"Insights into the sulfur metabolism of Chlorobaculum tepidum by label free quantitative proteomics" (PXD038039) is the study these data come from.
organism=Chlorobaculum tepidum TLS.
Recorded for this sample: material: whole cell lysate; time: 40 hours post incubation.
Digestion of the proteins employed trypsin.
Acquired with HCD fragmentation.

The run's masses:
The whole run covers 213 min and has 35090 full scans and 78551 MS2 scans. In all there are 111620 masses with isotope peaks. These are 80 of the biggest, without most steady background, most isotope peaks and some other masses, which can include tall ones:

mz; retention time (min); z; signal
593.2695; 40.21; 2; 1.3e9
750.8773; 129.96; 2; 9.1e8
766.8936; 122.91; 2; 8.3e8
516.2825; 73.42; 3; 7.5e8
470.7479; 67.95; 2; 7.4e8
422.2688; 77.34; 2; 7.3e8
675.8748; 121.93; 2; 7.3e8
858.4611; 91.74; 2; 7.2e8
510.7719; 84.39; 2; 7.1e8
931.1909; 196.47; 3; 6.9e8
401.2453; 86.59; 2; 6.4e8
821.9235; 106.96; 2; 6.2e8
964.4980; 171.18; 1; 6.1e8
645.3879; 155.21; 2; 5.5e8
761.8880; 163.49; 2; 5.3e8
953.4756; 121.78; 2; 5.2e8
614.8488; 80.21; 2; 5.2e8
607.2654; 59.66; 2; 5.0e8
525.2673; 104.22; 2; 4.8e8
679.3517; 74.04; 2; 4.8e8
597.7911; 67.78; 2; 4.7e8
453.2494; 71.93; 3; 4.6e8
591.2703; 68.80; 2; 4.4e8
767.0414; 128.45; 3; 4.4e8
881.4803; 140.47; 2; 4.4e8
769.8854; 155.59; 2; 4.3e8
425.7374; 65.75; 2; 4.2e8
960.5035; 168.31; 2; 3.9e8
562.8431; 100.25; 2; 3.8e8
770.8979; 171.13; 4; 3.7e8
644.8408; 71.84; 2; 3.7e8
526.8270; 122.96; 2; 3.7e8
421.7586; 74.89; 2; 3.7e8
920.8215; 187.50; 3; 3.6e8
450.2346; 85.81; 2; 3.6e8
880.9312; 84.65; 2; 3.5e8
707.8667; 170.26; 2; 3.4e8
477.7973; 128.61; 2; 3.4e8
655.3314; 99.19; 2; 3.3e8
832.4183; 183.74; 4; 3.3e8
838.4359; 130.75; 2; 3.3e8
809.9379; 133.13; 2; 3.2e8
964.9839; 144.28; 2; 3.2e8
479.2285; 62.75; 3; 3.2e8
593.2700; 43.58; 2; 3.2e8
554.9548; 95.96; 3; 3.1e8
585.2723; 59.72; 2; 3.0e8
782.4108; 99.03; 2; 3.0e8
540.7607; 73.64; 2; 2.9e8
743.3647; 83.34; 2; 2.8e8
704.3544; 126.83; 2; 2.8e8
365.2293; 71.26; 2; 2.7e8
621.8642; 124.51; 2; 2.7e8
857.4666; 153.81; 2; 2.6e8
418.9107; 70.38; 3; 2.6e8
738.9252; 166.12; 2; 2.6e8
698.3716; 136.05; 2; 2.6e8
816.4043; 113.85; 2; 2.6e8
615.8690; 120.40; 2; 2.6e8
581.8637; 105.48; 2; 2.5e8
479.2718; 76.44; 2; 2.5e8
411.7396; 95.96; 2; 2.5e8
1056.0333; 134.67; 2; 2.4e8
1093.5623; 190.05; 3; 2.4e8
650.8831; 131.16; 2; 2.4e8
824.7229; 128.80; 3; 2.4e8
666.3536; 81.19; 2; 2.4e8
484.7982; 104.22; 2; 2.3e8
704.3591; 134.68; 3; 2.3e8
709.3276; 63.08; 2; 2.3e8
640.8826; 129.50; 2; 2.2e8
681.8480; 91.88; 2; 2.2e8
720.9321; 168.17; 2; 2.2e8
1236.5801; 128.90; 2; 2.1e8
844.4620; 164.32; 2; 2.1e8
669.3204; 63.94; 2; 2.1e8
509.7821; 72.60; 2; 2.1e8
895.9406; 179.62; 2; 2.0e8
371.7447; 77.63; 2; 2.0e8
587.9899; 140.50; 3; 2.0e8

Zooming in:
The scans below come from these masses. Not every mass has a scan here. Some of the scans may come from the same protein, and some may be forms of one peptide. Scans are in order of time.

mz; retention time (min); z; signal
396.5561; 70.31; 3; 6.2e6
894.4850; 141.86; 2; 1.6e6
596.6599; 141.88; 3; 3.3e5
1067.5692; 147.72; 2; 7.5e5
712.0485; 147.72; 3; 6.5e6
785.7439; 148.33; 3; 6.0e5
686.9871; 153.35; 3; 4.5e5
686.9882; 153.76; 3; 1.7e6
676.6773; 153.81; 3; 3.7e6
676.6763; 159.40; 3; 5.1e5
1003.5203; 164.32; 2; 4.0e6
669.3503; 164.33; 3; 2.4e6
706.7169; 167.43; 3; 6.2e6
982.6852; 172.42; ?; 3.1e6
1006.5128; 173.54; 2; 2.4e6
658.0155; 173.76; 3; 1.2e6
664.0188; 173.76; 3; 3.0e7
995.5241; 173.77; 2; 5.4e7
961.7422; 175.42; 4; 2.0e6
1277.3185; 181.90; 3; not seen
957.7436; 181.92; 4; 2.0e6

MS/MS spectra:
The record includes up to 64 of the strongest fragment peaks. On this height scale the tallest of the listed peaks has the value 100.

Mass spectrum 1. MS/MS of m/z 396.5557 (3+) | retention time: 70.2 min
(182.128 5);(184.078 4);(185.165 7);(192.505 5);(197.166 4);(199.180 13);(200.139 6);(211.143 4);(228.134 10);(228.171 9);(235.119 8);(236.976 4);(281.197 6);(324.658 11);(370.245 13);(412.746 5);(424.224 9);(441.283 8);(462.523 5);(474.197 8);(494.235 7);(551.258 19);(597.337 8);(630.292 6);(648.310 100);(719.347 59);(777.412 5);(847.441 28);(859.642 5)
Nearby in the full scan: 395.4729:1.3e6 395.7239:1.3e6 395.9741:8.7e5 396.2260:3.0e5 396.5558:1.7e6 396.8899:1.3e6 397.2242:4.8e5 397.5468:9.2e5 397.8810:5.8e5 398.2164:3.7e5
Proposed sequence: VAAVKAPGFGDR 0.90
Fragment annotation:
- 494.235: y4
- 551.258: y5
- 648.310: y6
- 324.658: y6(2+)
- 719.347: y7
- 847.441: y8
- 424.224: y8(2+)
- 200.139: int KA
- 228.171: int VK
- 370.245: int AAVK
- 474.197: int PGFGD

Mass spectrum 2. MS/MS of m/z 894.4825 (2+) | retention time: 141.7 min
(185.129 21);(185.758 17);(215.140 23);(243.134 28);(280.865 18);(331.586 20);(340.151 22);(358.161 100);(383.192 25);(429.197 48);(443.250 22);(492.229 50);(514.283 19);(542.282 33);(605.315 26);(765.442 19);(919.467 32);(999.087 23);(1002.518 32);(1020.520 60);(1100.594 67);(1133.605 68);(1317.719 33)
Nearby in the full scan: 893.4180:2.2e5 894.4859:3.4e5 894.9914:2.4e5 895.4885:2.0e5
Proposed sequence: LEDIAILTGGTVISEEK 0.99
Fragment annotation:
- 492.229: y4
- 605.315: y5
- 919.467: y9
- 1020.520: y10
- 1133.605: y11
- 1317.719: y13
- 243.134: b2
- 358.161: b3
- 542.282: b5
- 1002.518: y10-18
- 340.151: b3-18
- 215.140: a2
- 514.283: a5
- 185.129: int IA
- 429.197: int EDIA

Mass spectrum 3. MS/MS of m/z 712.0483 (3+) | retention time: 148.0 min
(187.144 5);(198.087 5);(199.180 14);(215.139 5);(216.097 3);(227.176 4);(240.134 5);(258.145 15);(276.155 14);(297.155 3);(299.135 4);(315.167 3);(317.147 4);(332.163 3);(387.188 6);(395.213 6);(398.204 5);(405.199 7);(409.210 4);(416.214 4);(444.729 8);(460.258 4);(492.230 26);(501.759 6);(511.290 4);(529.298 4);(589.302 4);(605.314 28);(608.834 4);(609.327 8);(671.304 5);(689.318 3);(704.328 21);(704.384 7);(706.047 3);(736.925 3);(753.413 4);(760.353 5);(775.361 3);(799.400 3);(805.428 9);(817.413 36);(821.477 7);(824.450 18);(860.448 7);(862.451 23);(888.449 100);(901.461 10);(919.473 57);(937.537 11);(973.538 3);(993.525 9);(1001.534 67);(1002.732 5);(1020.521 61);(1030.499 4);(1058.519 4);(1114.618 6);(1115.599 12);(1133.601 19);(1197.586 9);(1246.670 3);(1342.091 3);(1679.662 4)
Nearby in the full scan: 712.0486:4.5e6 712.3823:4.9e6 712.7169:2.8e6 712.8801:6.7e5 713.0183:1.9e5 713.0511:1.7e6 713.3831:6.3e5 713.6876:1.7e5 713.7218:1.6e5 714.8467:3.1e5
Relative to scan 2, the neutral mass is about 346.17 Da heavier. Recurring here: scan 2's y4, y5, y9, y10 and y11. Shifted by that mass: scan 2's b2 to 589.302 (b5 here), b3 to 704.328 (b6 here), b5 to 888.449 (b8 here).
Proposed sequence: KAM[Oxidation]LEDIAILTGGTVISEEK 0.99
Fragment annotation:
- 276.155: y2
- 405.199: y3
- 492.230: y4
- 605.314: y5
- 704.384: y6
- 805.428: y7
- 862.451: y8
- 919.473: y9
- 1020.521: y10
- 1133.601: y11
- 460.258: b4
- 589.302: b5
- 704.328: b6
- 817.413: b7
- 409.210: b7(2+)
- 888.449: b8
- 444.729: b8(2+)
- 1001.534: b9
- 1114.618: b10
- 258.145: y2-18
- 387.188: y3-18
- 901.461: y9-18
- 501.759: y10-18(2+)
- 1115.599: y11-18
- 753.413: b7-64
- 799.400: b7-18
- 824.450: b8-64
- 937.537: b9-64
- 973.538: a9
- 706.047: prec-18(3+)
- 187.144: int LT-28
- 198.087: int TGG-18
- 215.139: int LT
- 216.097: int TGG
- 315.167: int GGTV
- 317.147: int TGGT
- 332.163: int AM[Oxidation]L
Likely interfering peptide: ILGM[Oxidation]GDIVSFVEK/2 at m/z 712.38, with b2 227.176, y5 609.327, y7 821.477, y9 993.525, y11 1197.586

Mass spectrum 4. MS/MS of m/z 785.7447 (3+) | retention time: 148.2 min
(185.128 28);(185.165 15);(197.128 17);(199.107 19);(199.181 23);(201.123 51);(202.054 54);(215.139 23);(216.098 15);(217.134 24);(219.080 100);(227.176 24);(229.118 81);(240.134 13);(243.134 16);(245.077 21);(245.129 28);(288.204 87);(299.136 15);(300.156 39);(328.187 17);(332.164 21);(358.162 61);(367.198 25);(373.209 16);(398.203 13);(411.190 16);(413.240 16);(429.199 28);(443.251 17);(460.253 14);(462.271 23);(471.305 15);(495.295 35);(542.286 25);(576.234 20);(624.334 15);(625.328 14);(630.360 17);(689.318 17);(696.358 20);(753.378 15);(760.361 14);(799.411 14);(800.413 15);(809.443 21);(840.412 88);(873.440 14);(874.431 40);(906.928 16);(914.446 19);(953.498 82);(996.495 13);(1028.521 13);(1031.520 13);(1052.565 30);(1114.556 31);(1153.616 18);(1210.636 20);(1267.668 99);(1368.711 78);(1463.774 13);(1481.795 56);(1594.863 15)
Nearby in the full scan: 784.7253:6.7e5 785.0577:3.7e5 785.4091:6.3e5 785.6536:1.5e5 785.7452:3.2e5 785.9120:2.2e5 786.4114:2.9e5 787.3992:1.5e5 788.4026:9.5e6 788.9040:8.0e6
Proposed sequence: AM[Oxidation]LEDIAILTGGTVISEEKGYK as its M+1 isotope 0.99
Fragment annotation:
- 367.198: y3
- 495.295: y4
- 624.334: y5
- 753.378: y6
- 840.412: y7
- 953.498: y8
- 1052.565: y9
- 1153.616: y10
- 1210.636: y11
- 1267.668: y12
- 1368.711: y13
- 1481.795: y14
- 1594.863: y15
- 219.080: b2
- 332.164: b3
- 576.234: b5
- 689.318: b6
- 760.361: b7
- 873.440: b8
- 625.328: y12-18(2+)
- 1463.774: y14-18
- 696.358: b7-64
- 809.443: b8-64
- 185.128: int IA
- 197.128: int LT-18
- 199.181: int IL-28
- 201.123: int TV
- 215.139: int LT
- 216.098: int TGG
- 227.176: int IL
- 229.118: int DI
- 243.134: int LE
- 245.077: int ED
- 300.156: int DIA
- 358.162: int LED
- 413.240: int DIAI
- 429.199: int EDIA

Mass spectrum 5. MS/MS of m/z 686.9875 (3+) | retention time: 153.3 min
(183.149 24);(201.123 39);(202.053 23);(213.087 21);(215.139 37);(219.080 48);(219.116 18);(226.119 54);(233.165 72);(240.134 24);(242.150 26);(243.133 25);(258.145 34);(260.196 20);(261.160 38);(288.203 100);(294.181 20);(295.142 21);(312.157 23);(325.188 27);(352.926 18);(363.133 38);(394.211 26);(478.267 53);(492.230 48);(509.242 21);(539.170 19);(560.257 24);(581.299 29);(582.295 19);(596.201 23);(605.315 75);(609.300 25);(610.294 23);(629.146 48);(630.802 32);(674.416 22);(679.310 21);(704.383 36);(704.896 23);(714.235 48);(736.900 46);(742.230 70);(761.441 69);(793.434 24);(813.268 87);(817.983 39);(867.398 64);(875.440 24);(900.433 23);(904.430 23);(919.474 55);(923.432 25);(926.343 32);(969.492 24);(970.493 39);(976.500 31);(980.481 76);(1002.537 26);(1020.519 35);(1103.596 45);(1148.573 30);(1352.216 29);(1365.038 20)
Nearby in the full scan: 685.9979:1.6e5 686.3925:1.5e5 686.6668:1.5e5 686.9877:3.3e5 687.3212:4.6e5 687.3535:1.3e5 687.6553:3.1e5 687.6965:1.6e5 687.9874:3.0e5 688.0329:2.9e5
Compared with scan 3, this peptide measures about 75.18 Da lighter. Shared peaks include scan 3's y4, y5, y6, y9 and y10. Shifted by that mass: that scan's b6 to 629.146 (b5 here), b7 to 742.230 (b6 here), b8 to 813.268 (b7 here), b9 to 926.343 (b8 here).
Proposed sequence: AM[Oxidation]LEDIAILTGGTVISEEK with an iron(III) ion in place of three protons (+52.911 Da) (unlocalised) 0.90
Fragment annotation:
- 492.230: y4
- 605.315: y5
- 704.383: y6
- 919.474: y9
- 1020.519: y10
- 219.080: b2
- 629.146: b5
- 742.230: b6
- 813.268: b7
- 926.343: b8
- 258.145: y2-18
- 394.211: y7-18(2+)
- 714.235: a6

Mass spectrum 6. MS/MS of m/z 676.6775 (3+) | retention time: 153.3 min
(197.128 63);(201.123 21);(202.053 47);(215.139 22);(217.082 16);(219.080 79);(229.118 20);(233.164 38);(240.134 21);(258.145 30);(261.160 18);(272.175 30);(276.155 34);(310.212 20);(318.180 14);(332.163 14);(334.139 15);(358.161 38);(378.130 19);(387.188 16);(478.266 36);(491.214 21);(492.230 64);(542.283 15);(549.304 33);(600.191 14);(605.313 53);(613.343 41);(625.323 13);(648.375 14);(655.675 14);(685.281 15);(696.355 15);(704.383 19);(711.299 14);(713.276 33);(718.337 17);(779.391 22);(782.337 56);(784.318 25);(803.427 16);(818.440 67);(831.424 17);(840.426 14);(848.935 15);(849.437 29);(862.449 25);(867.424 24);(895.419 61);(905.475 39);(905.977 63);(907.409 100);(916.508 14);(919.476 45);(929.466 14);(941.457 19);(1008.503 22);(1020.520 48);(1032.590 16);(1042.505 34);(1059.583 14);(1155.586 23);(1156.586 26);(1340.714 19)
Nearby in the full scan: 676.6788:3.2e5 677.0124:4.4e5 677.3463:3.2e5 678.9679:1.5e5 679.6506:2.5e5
Against scan 5, the neutral mass is about 30.93 Da lighter. Recurring here: that scan's b2, y4, y5, y6, y9 and y10. Moved by the same mass: scan 5's b6 to 711.299, b7 to 782.337, b8 to 895.419.
Proposed sequence: AM[Oxidation]LEDIAILTGGTVISEEK + a sodium ion in place of a proton (+21.982 Da) (site open) 0.90
Fragment annotation:
- 276.155: y2
- 492.230: y4
- 605.313: y5
- 704.383: y6
- 862.449: y8
- 919.476: y9
- 1020.520: y10
- 848.935: y16(2+)
- 905.475: y17(2+)
- 219.080: b2
- 332.163: b3
- 711.299: b6
- 782.337: b7
- 895.419: b8
- 1008.503: b9
- 258.145: y2-18
- 387.188: y3-18
- 840.426: y16-17(2+)
- 718.337: b7-64
- 831.424: b8-64
- 867.424: a8
- 849.437: y16(2+) isotope
- 905.977: y17(2+) isotope

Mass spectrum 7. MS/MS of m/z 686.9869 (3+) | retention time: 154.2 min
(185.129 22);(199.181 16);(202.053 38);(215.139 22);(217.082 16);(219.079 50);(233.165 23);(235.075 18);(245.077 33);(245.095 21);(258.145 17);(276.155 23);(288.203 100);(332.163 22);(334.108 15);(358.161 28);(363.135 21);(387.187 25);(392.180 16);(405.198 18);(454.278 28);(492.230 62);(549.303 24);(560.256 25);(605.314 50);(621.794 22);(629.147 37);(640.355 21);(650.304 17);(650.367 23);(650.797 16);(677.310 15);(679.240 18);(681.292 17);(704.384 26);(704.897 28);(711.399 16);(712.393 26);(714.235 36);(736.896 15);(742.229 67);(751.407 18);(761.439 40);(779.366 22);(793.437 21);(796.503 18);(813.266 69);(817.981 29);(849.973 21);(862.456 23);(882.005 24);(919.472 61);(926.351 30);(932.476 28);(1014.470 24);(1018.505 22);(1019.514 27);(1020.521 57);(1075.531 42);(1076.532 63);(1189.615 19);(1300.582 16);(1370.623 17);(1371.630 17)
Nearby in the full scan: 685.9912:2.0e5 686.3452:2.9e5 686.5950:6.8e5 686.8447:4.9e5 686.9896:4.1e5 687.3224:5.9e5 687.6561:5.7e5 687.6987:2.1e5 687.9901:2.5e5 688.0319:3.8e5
The same precursor as scan 5. The peaks in common include that scan's b6, b7, b8, y4, y5, y6, y9 and y10.
Proposed sequence: AM[Oxidation]LEDIAILTGGTVISEEK with an iron(III) ion in place of three protons (+52.911 Da) (unlocalised) 0.90
Fragment annotation:
- 276.155: y2
- 405.198: y3
- 492.230: y4
- 605.314: y5
- 704.384: y6
- 862.456: y8
- 919.472: y9
- 1020.521: y10
- 219.079: b2
- 332.163: b3
- 629.147: b5
- 742.229: b6
- 813.266: b7
- 926.351: b8
- 258.145: y2-18
- 387.187: y3-18
- 650.367: y13-18(2+)
- 714.235: a6

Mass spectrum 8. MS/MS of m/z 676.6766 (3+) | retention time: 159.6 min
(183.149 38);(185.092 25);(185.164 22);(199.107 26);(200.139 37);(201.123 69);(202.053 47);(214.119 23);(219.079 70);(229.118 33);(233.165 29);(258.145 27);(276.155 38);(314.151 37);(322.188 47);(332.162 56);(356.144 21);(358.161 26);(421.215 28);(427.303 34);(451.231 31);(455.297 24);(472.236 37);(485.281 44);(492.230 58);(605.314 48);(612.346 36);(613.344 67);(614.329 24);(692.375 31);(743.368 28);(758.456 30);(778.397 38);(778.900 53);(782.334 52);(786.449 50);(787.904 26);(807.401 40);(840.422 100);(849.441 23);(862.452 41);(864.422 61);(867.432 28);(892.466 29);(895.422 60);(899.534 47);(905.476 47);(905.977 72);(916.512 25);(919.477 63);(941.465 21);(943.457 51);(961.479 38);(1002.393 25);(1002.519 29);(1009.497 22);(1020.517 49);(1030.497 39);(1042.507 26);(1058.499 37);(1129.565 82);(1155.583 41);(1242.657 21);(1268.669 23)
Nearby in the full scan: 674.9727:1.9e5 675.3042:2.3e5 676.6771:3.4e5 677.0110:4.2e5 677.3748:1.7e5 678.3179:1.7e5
The same precursor as scan 6, but 6 min later. A modification may sit on another residue here, which would move the fragments between the two sites. Shared peaks include scan 6's b8, y2, y4, y5, y8, y9, y10 and y17(2+).
Proposed sequence: AM[Oxidation]LEDIAILTGGTVISEEK and a sodium ion in place of a proton (+21.982 Da), position not fixed by the fragments 0.90
Fragment annotation:
- 276.155: y2
- 492.230: y4
- 605.314: y5
- 862.452: y8
- 919.477: y9
- 1020.517: y10
- 905.476: y17(2+)
- 219.079: b2
- 332.162: b3
- 782.334: b7
- 895.422: b8
- 258.145: y2-18
- 451.231: y9-18(2+)
- 1002.519: y10-18
- 840.422: y16-17(2+)
- 314.151: b3-18
- 905.977: y17(2+) isotope

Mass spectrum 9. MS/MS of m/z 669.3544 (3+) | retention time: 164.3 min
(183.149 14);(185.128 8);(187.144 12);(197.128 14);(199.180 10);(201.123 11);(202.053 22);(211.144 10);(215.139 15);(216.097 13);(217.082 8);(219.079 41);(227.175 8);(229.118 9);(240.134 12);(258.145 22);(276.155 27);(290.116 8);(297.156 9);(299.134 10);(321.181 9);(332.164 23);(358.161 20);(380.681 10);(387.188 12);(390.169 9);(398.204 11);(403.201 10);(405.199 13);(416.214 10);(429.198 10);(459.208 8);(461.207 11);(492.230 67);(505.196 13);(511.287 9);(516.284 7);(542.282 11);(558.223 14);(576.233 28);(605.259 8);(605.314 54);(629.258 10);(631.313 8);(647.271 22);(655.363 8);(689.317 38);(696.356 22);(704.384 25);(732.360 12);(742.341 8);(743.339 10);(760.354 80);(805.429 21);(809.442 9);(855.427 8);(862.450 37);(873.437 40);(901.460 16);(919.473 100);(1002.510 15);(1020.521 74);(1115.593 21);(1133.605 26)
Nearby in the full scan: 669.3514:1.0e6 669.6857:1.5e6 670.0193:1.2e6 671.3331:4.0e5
Compared with scan 8, this peptide measures about 21.97 Da lighter. Recurring here: that scan's b2, b3, y2, y4, y5, y8, y9 and y10. Moved by the same mass: scan 8's b7 to 760.354, b8 to 873.437.
Proposed sequence: AM[Oxidation]LEDIAILTGGTVISEEK 0.90
Fragment annotation:
- 276.155: y2
- 405.199: y3
- 492.230: y4
- 605.314: y5
- 704.384: y6
- 805.429: y7
- 862.450: y8
- 919.473: y9
- 1020.521: y10
- 1133.605: y11
- 219.079: b2
- 332.164: b3
- 461.207: b4
- 576.233: b5
- 689.317: b6
- 760.354: b7
- 873.437: b8
- 258.145: y2-18
- 387.188: y3-18
- 901.460: y9-18
- 1002.510: y10-18
- 1115.593: y11-18
- 558.223: b5-18
- 696.356: b7-64
- 742.341: b7-18
- 809.442: b8-64
- 855.427: b8-18
- 732.360: a7
- 185.128: int IA
- 187.144: int LT-28
- 197.128: int LT-18
- 199.180: int IL-28
- 201.123: int TV
- 215.139: int LT
- 216.097: int TGG
- 217.082: int SE
- 227.175: int IL
- 229.118: int DI
- 358.161: int LED
- 390.169: int M[Oxidation]LE
- 429.198: int EDIA
- 459.208: int ISEE
- 505.196: int M[Oxidation]LED

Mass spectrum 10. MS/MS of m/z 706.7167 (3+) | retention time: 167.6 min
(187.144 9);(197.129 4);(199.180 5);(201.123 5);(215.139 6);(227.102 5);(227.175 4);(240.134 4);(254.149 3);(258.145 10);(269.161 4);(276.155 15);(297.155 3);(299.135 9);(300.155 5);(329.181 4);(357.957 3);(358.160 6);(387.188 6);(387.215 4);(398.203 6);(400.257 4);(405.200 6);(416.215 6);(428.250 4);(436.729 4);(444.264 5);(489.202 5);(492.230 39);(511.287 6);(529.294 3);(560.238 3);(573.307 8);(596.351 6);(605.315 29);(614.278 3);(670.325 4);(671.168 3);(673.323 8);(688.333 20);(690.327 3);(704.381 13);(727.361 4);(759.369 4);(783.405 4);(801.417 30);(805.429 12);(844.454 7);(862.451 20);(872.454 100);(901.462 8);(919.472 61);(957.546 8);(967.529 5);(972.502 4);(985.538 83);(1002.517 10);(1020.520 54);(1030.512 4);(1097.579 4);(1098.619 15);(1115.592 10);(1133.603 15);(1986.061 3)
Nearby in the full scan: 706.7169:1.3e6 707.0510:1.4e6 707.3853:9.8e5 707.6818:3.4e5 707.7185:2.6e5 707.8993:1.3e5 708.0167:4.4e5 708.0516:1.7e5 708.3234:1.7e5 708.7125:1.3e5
Against scan 3, the neutral mass is about 15.99 Da lighter. The peaks in common include that scan's y4, y5, y6, y7, y8, y9, y10 and y11. Moved by the same mass: scan 3's b4 to 444.264, b5 to 573.307, b6 to 688.333, b7 to 801.417, b8 to 872.454.
Proposed sequence: KAMLEDIAILTGGTVISEEK 0.99
Fragment annotation:
- 276.155: y2
- 405.200: y3
- 492.230: y4
- 605.315: y5
- 704.381: y6
- 805.429: y7
- 862.451: y8
- 919.472: y9
- 1020.520: y10
- 1133.603: y11
- 444.264: b4
- 573.307: b5
- 688.333: b6
- 801.417: b7
- 872.454: b8
- 436.729: b8(2+)
- 985.538: b9
- 1098.619: b10
- 258.145: y2-18
- 387.188: y3-18
- 901.462: y9-18
- 1002.517: y10-18
- 1115.592: y11-18
- 670.325: b6-18
- 783.405: b7-18
- 967.529: b9-18
- 844.454: a8
- 957.546: a9
- 187.144: int LT-28
- 197.129: int LT-18
- 199.180: int IL-28
- 201.123: int TV
- 215.139: int LT
- 227.175: int IL
- 300.155: int DIA
- 329.181: int LTGG
- 358.160: int LED
- 489.202: int MLED

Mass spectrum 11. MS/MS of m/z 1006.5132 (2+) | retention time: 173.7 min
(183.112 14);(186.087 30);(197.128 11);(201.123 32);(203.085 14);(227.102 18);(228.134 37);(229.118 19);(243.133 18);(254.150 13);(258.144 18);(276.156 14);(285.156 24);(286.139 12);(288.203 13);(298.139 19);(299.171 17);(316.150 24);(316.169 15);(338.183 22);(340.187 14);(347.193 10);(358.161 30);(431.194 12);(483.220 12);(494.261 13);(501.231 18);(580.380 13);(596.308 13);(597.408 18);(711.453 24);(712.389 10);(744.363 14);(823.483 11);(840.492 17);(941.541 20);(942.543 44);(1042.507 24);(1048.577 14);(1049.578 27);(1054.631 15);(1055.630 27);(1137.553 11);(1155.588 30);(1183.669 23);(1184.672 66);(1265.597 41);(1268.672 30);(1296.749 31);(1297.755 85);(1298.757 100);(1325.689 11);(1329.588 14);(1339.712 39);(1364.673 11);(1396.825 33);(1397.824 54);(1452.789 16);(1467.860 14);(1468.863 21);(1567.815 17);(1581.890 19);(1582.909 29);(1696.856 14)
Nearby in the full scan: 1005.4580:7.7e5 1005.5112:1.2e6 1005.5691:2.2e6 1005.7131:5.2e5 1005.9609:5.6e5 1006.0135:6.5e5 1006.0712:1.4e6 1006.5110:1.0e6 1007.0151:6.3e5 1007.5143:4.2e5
Proposed sequence: AMLEDIAILTGGTVISEEK + a sodium ion in place of a proton (+21.982 Da) (site open) 0.90
Fragment annotation:
- 298.139: y2
- 1042.507: y10
- 1155.588: y11
- 1268.672: y12
- 1339.712: y13
- 1452.789: y14
- 1567.815: y15
- 1696.856: y16
- 203.085: b2
- 316.169: b3
- 744.363: b7

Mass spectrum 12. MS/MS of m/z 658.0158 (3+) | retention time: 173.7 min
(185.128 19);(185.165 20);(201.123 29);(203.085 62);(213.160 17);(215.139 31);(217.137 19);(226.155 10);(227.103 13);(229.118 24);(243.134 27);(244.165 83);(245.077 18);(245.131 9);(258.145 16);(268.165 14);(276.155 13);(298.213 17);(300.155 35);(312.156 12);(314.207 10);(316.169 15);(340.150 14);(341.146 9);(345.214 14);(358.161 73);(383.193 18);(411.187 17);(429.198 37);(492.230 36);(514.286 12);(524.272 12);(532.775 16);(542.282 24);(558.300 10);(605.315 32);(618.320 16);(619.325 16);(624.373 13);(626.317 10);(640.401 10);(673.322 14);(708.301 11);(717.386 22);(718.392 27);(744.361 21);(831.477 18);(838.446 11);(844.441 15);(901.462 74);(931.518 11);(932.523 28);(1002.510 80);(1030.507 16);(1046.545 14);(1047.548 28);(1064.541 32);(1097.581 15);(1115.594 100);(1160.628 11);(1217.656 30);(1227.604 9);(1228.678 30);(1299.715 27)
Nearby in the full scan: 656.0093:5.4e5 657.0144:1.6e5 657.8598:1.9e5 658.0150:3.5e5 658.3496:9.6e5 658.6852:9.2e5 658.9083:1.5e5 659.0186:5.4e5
Against scan 9, the neutral mass is about 34.02 Da lighter. The peaks in common include that scan's y2, y4 and y5.
Proposed sequence: AMLEDIAILTGGT[Dehydrated]VISEEK 0.85
Fragment annotation:
- 276.155: y2
- 492.230: y4
- 605.315: y5
- 844.441: y8
- 901.462: y9
- 1002.510: y10
- 1115.594: y11
- 558.300: y11(2+)
- 1228.678: y12
- 1299.715: y13
- 203.085: b2
- 316.169: b3
- 673.322: b6
- 744.361: b7
- 258.145: y2-18
- 1097.581: y11-18
- 298.213: int IAI
- 300.155: int DIA
- 340.150: int LED-18
- 358.161: int LED
- 429.198: int EDIA

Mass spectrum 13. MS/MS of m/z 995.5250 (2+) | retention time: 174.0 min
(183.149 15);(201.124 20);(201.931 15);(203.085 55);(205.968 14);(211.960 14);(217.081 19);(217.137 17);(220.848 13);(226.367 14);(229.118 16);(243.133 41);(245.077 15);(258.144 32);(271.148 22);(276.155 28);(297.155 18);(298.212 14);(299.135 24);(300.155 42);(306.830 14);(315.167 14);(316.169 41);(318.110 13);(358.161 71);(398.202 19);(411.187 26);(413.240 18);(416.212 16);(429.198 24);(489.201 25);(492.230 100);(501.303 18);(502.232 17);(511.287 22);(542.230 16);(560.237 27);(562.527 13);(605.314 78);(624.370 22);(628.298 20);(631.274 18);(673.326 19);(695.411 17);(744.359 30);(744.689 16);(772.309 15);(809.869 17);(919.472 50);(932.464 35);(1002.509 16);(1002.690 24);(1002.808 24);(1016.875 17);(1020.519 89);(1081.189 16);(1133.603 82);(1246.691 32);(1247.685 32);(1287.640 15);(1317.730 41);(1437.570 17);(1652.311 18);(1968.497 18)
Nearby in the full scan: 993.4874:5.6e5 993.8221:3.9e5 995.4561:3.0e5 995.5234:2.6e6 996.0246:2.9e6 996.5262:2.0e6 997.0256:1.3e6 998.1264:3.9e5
Compared with scan 9, this peptide measures about 16.01 Da lighter. Recurring here: that scan's y2, y4, y5, y9, y10 and y11. Shifted by that mass: that scan's b5 to 560.237, b6 to 673.326, b7 to 744.359.
Proposed sequence: AMLEDIAILTGGTVISEEK 0.99
Fragment annotation:
- 276.155: y2
- 492.230: y4
- 605.314: y5
- 919.472: y9
- 1020.519: y10
- 1133.603: y11
- 1246.691: y12
- 1317.730: y13
- 203.085: b2
- 316.169: b3
- 560.237: b5
- 673.326: b6
- 744.359: b7
- 258.144: y2-18
- 1002.509: y10-18
- 542.230: b5-18
- 201.124: int TV
- 217.081: int SE
- 229.118: int DI
- 243.133: int LE
- 245.077: int ED
- 298.212: int IAI
- 300.155: int DIA
- 315.167: int GGTV
- 358.161: int LED
- 413.240: int DIAI
- 429.198: int EDIA
- 489.201: int MLED
- 1247.685: y12 isotope

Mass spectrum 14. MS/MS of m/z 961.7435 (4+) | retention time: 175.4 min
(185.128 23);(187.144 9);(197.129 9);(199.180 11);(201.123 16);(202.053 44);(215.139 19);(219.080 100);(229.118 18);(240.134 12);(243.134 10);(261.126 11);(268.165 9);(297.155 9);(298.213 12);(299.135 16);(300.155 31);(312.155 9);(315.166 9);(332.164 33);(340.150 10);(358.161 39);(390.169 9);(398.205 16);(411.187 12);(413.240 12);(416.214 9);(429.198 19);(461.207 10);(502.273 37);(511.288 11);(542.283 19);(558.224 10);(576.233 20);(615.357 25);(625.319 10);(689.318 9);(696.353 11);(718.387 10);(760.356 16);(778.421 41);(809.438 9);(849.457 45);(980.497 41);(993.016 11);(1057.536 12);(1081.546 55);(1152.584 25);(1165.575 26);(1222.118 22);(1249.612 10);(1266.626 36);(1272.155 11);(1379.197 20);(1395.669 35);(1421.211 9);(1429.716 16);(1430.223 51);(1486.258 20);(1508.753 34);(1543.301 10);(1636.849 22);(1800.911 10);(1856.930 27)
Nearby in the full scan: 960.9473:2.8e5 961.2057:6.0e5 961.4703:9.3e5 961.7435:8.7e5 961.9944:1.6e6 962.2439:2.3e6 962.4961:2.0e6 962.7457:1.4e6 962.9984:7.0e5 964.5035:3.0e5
Compared with scan 9, the neutral mass is about 1837.90 Da heavier. The peaks in common include that scan's b2, b3, b4, b5, b6 and b7.
Proposed sequence: AM[Oxidation]LEDIAILTGGTVISEEKGYKLENATMAYLGQAAR 0.99
Fragment annotation:
- 502.273: y5
- 615.357: y6
- 778.421: y7
- 849.457: y8
- 980.497: y9
- 1081.546: y10
- 1152.584: y11
- 1266.626: y12
- 1395.669: y13
- 1508.753: y14
- 1636.849: y15
- 1856.930: y17
- 993.016: y18(2+)
- 1057.536: y19(2+)
- 1165.575: y21(2+)
- 1222.118: y22(2+)
- 1379.197: y26(2+)
- 1429.716: y27(2+)
- 1486.258: y28(2+)
- 219.080: b2
- 332.164: b3
- 461.207: b4
- 576.233: b5
- 689.318: b6
- 760.356: b7
- 1421.211: y27-17(2+)
- 268.165: b3-64
- 558.224: b5-18
- 625.319: b6-64
- 696.353: b7-64
- 809.438: b8-64
- 185.128: int IA
- 187.144: int LT-28
- 197.129: int LT-18
- 201.123: int TV
- 215.139: int LT
- 229.118: int DI
- 243.134: int LE
- 261.126: int M[Oxidation]L
- 297.155: int EKG-18
- 298.213: int IAI
- 300.155: int DIA
- 315.166: int EKG
- 340.150: int LED-18
- 358.161: int LED
- 390.169: int M[Oxidation]LE
- 413.240: int DIAI
- 429.198: int EDIA
- 1430.223: y27(2+) isotope

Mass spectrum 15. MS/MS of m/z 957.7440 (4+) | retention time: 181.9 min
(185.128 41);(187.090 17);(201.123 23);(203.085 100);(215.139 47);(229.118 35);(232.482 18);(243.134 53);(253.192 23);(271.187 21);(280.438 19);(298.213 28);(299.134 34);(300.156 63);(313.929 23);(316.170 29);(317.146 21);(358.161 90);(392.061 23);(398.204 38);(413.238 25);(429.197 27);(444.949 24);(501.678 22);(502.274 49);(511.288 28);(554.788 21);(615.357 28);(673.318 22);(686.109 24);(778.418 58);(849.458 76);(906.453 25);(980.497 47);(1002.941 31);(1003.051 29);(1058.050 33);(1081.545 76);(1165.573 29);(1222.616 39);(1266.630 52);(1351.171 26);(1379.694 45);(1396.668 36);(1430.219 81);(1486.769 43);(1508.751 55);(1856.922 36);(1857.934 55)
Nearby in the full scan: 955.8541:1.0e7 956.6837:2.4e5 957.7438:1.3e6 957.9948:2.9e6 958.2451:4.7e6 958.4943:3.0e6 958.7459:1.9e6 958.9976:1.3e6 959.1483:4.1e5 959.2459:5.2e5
Against scan 14, the neutral mass is about 16.00 Da lighter. Shared peaks include scan 14's y7, y8, y9, y10, y12, y14, y17 and y21(2+). Shifted by that mass: that scan's b2 to 203.085, b3 to 316.170, b6 to 673.318.
Proposed sequence: AMLEDIAILTGGTVISEEKGYKLENATMAYLGQAAR 0.90
Fragment annotation:
- 502.274: y5
- 615.357: y6
- 778.418: y7
- 849.458: y8
- 980.497: y9
- 1081.545: y10
- 1266.630: y12
- 1508.751: y14
- 1856.922: y17
- 1165.573: y21(2+)
- 203.085: b2
- 316.170: b3
- 673.318: b6
- 298.213: int IAI
- 300.156: int DIA
- 317.146: int TGGT
- 358.161: int LED
- 413.238: int DIAI
- 429.197: int EDIA
- 1857.934: y17 isotope

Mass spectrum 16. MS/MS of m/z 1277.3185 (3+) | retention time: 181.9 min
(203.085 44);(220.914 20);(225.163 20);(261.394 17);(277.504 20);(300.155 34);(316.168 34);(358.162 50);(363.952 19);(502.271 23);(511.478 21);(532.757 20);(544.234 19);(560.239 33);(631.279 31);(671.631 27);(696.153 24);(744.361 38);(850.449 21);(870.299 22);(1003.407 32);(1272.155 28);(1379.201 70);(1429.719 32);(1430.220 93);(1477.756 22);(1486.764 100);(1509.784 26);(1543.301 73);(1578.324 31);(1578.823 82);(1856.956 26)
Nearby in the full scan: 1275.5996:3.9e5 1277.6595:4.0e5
Proposed sequence: AMLEDIAILTGGTVISEEKGYKLEN[Deamidated]ATMAYLGQAAR as its M+1 isotope 0.65; or AMLEDIAILTGGTVISEEKGYKLENATMAYLGQ[Deamidated]AAR as its M+1 isotope 0.25
Fragment annotation, assuming the first:
- 502.271: y5
- 1272.155: y23(2+)
- 1430.220: y27(2+)
- 1486.764: y28(2+)
- 1543.301: y29(2+)
- 1578.823: y30(2+)
- 203.085: b2
- 316.168: b3
- 560.239: b5
- 744.361: b7
- 532.757: y10-17(2+)
- 1477.756: y28-18(2+)
- 300.155: int DIA
- 358.162: int LED

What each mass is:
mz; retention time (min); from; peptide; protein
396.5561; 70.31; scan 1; VAAVKAPGFGDR; groEL
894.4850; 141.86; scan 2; LEDIAILTGGTVISEEK; groEL
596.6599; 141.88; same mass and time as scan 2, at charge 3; LEDIAILTGGTVISEEK; groEL
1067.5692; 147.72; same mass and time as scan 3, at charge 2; KAM[Oxidation]LEDIAILTGGTVISEEK; groEL
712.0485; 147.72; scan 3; KAM[Oxidation]LEDIAILTGGTVISEEK; groEL
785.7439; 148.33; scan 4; AM[Oxidation]LEDIAILTGGTVISEEKGYK as its M+1 isotope; groEL
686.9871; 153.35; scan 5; AM[Oxidation]LEDIAILTGGTVISEEK and an iron(III) ion in place of three protons (+52.911 Da), position not fixed by the fragments; groEL
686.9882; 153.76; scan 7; AM[Oxidation]LEDIAILTGGTVISEEK + an iron(III) ion in place of three protons (+52.911 Da) (site open); groEL
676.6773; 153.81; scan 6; AM[Oxidation]LEDIAILTGGTVISEEK plus a sodium ion in place of a proton (+21.982 Da), site not determined; groEL
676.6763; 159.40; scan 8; AM[Oxidation]LEDIAILTGGTVISEEK plus a sodium ion in place of a proton (+21.982 Da), site not determined; groEL
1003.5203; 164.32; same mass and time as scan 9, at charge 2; AM[Oxidation]LEDIAILTGGTVISEEK; groEL
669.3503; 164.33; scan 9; AM[Oxidation]LEDIAILTGGTVISEEK; groEL
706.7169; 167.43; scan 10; KAMLEDIAILTGGTVISEEK; groEL
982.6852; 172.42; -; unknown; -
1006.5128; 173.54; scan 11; AMLEDIAILTGGTVISEEK with a sodium ion in place of a proton (+21.982 Da); the site is not settled; groEL
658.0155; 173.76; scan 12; AMLEDIAILTGGT[Dehydrated]VISEEK; groEL
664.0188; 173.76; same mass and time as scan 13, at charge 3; AMLEDIAILTGGTVISEEK; groEL
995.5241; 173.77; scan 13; AMLEDIAILTGGTVISEEK; groEL
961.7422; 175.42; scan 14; AM[Oxidation]LEDIAILTGGTVISEEKGYKLENATMAYLGQAAR; groEL
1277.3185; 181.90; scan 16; AMLEDIAILTGGTVISEEKGYKLEN[Deamidated]ATMAYLGQAAR as its M+1 isotope (uncertain); groEL
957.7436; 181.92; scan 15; AMLEDIAILTGGTVISEEKGYKLENATMAYLGQAAR; groEL

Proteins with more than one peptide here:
- Scans 1, 2, 3, 4, 5, 6, 7, 8, 9, 10, 11, 12, 13, 14, 15 and 16: 6 peptides of Chaperonin GroEL (groEL, Q8KF02). These scans cover residues 273-284 and 286-322 of its 545 residues.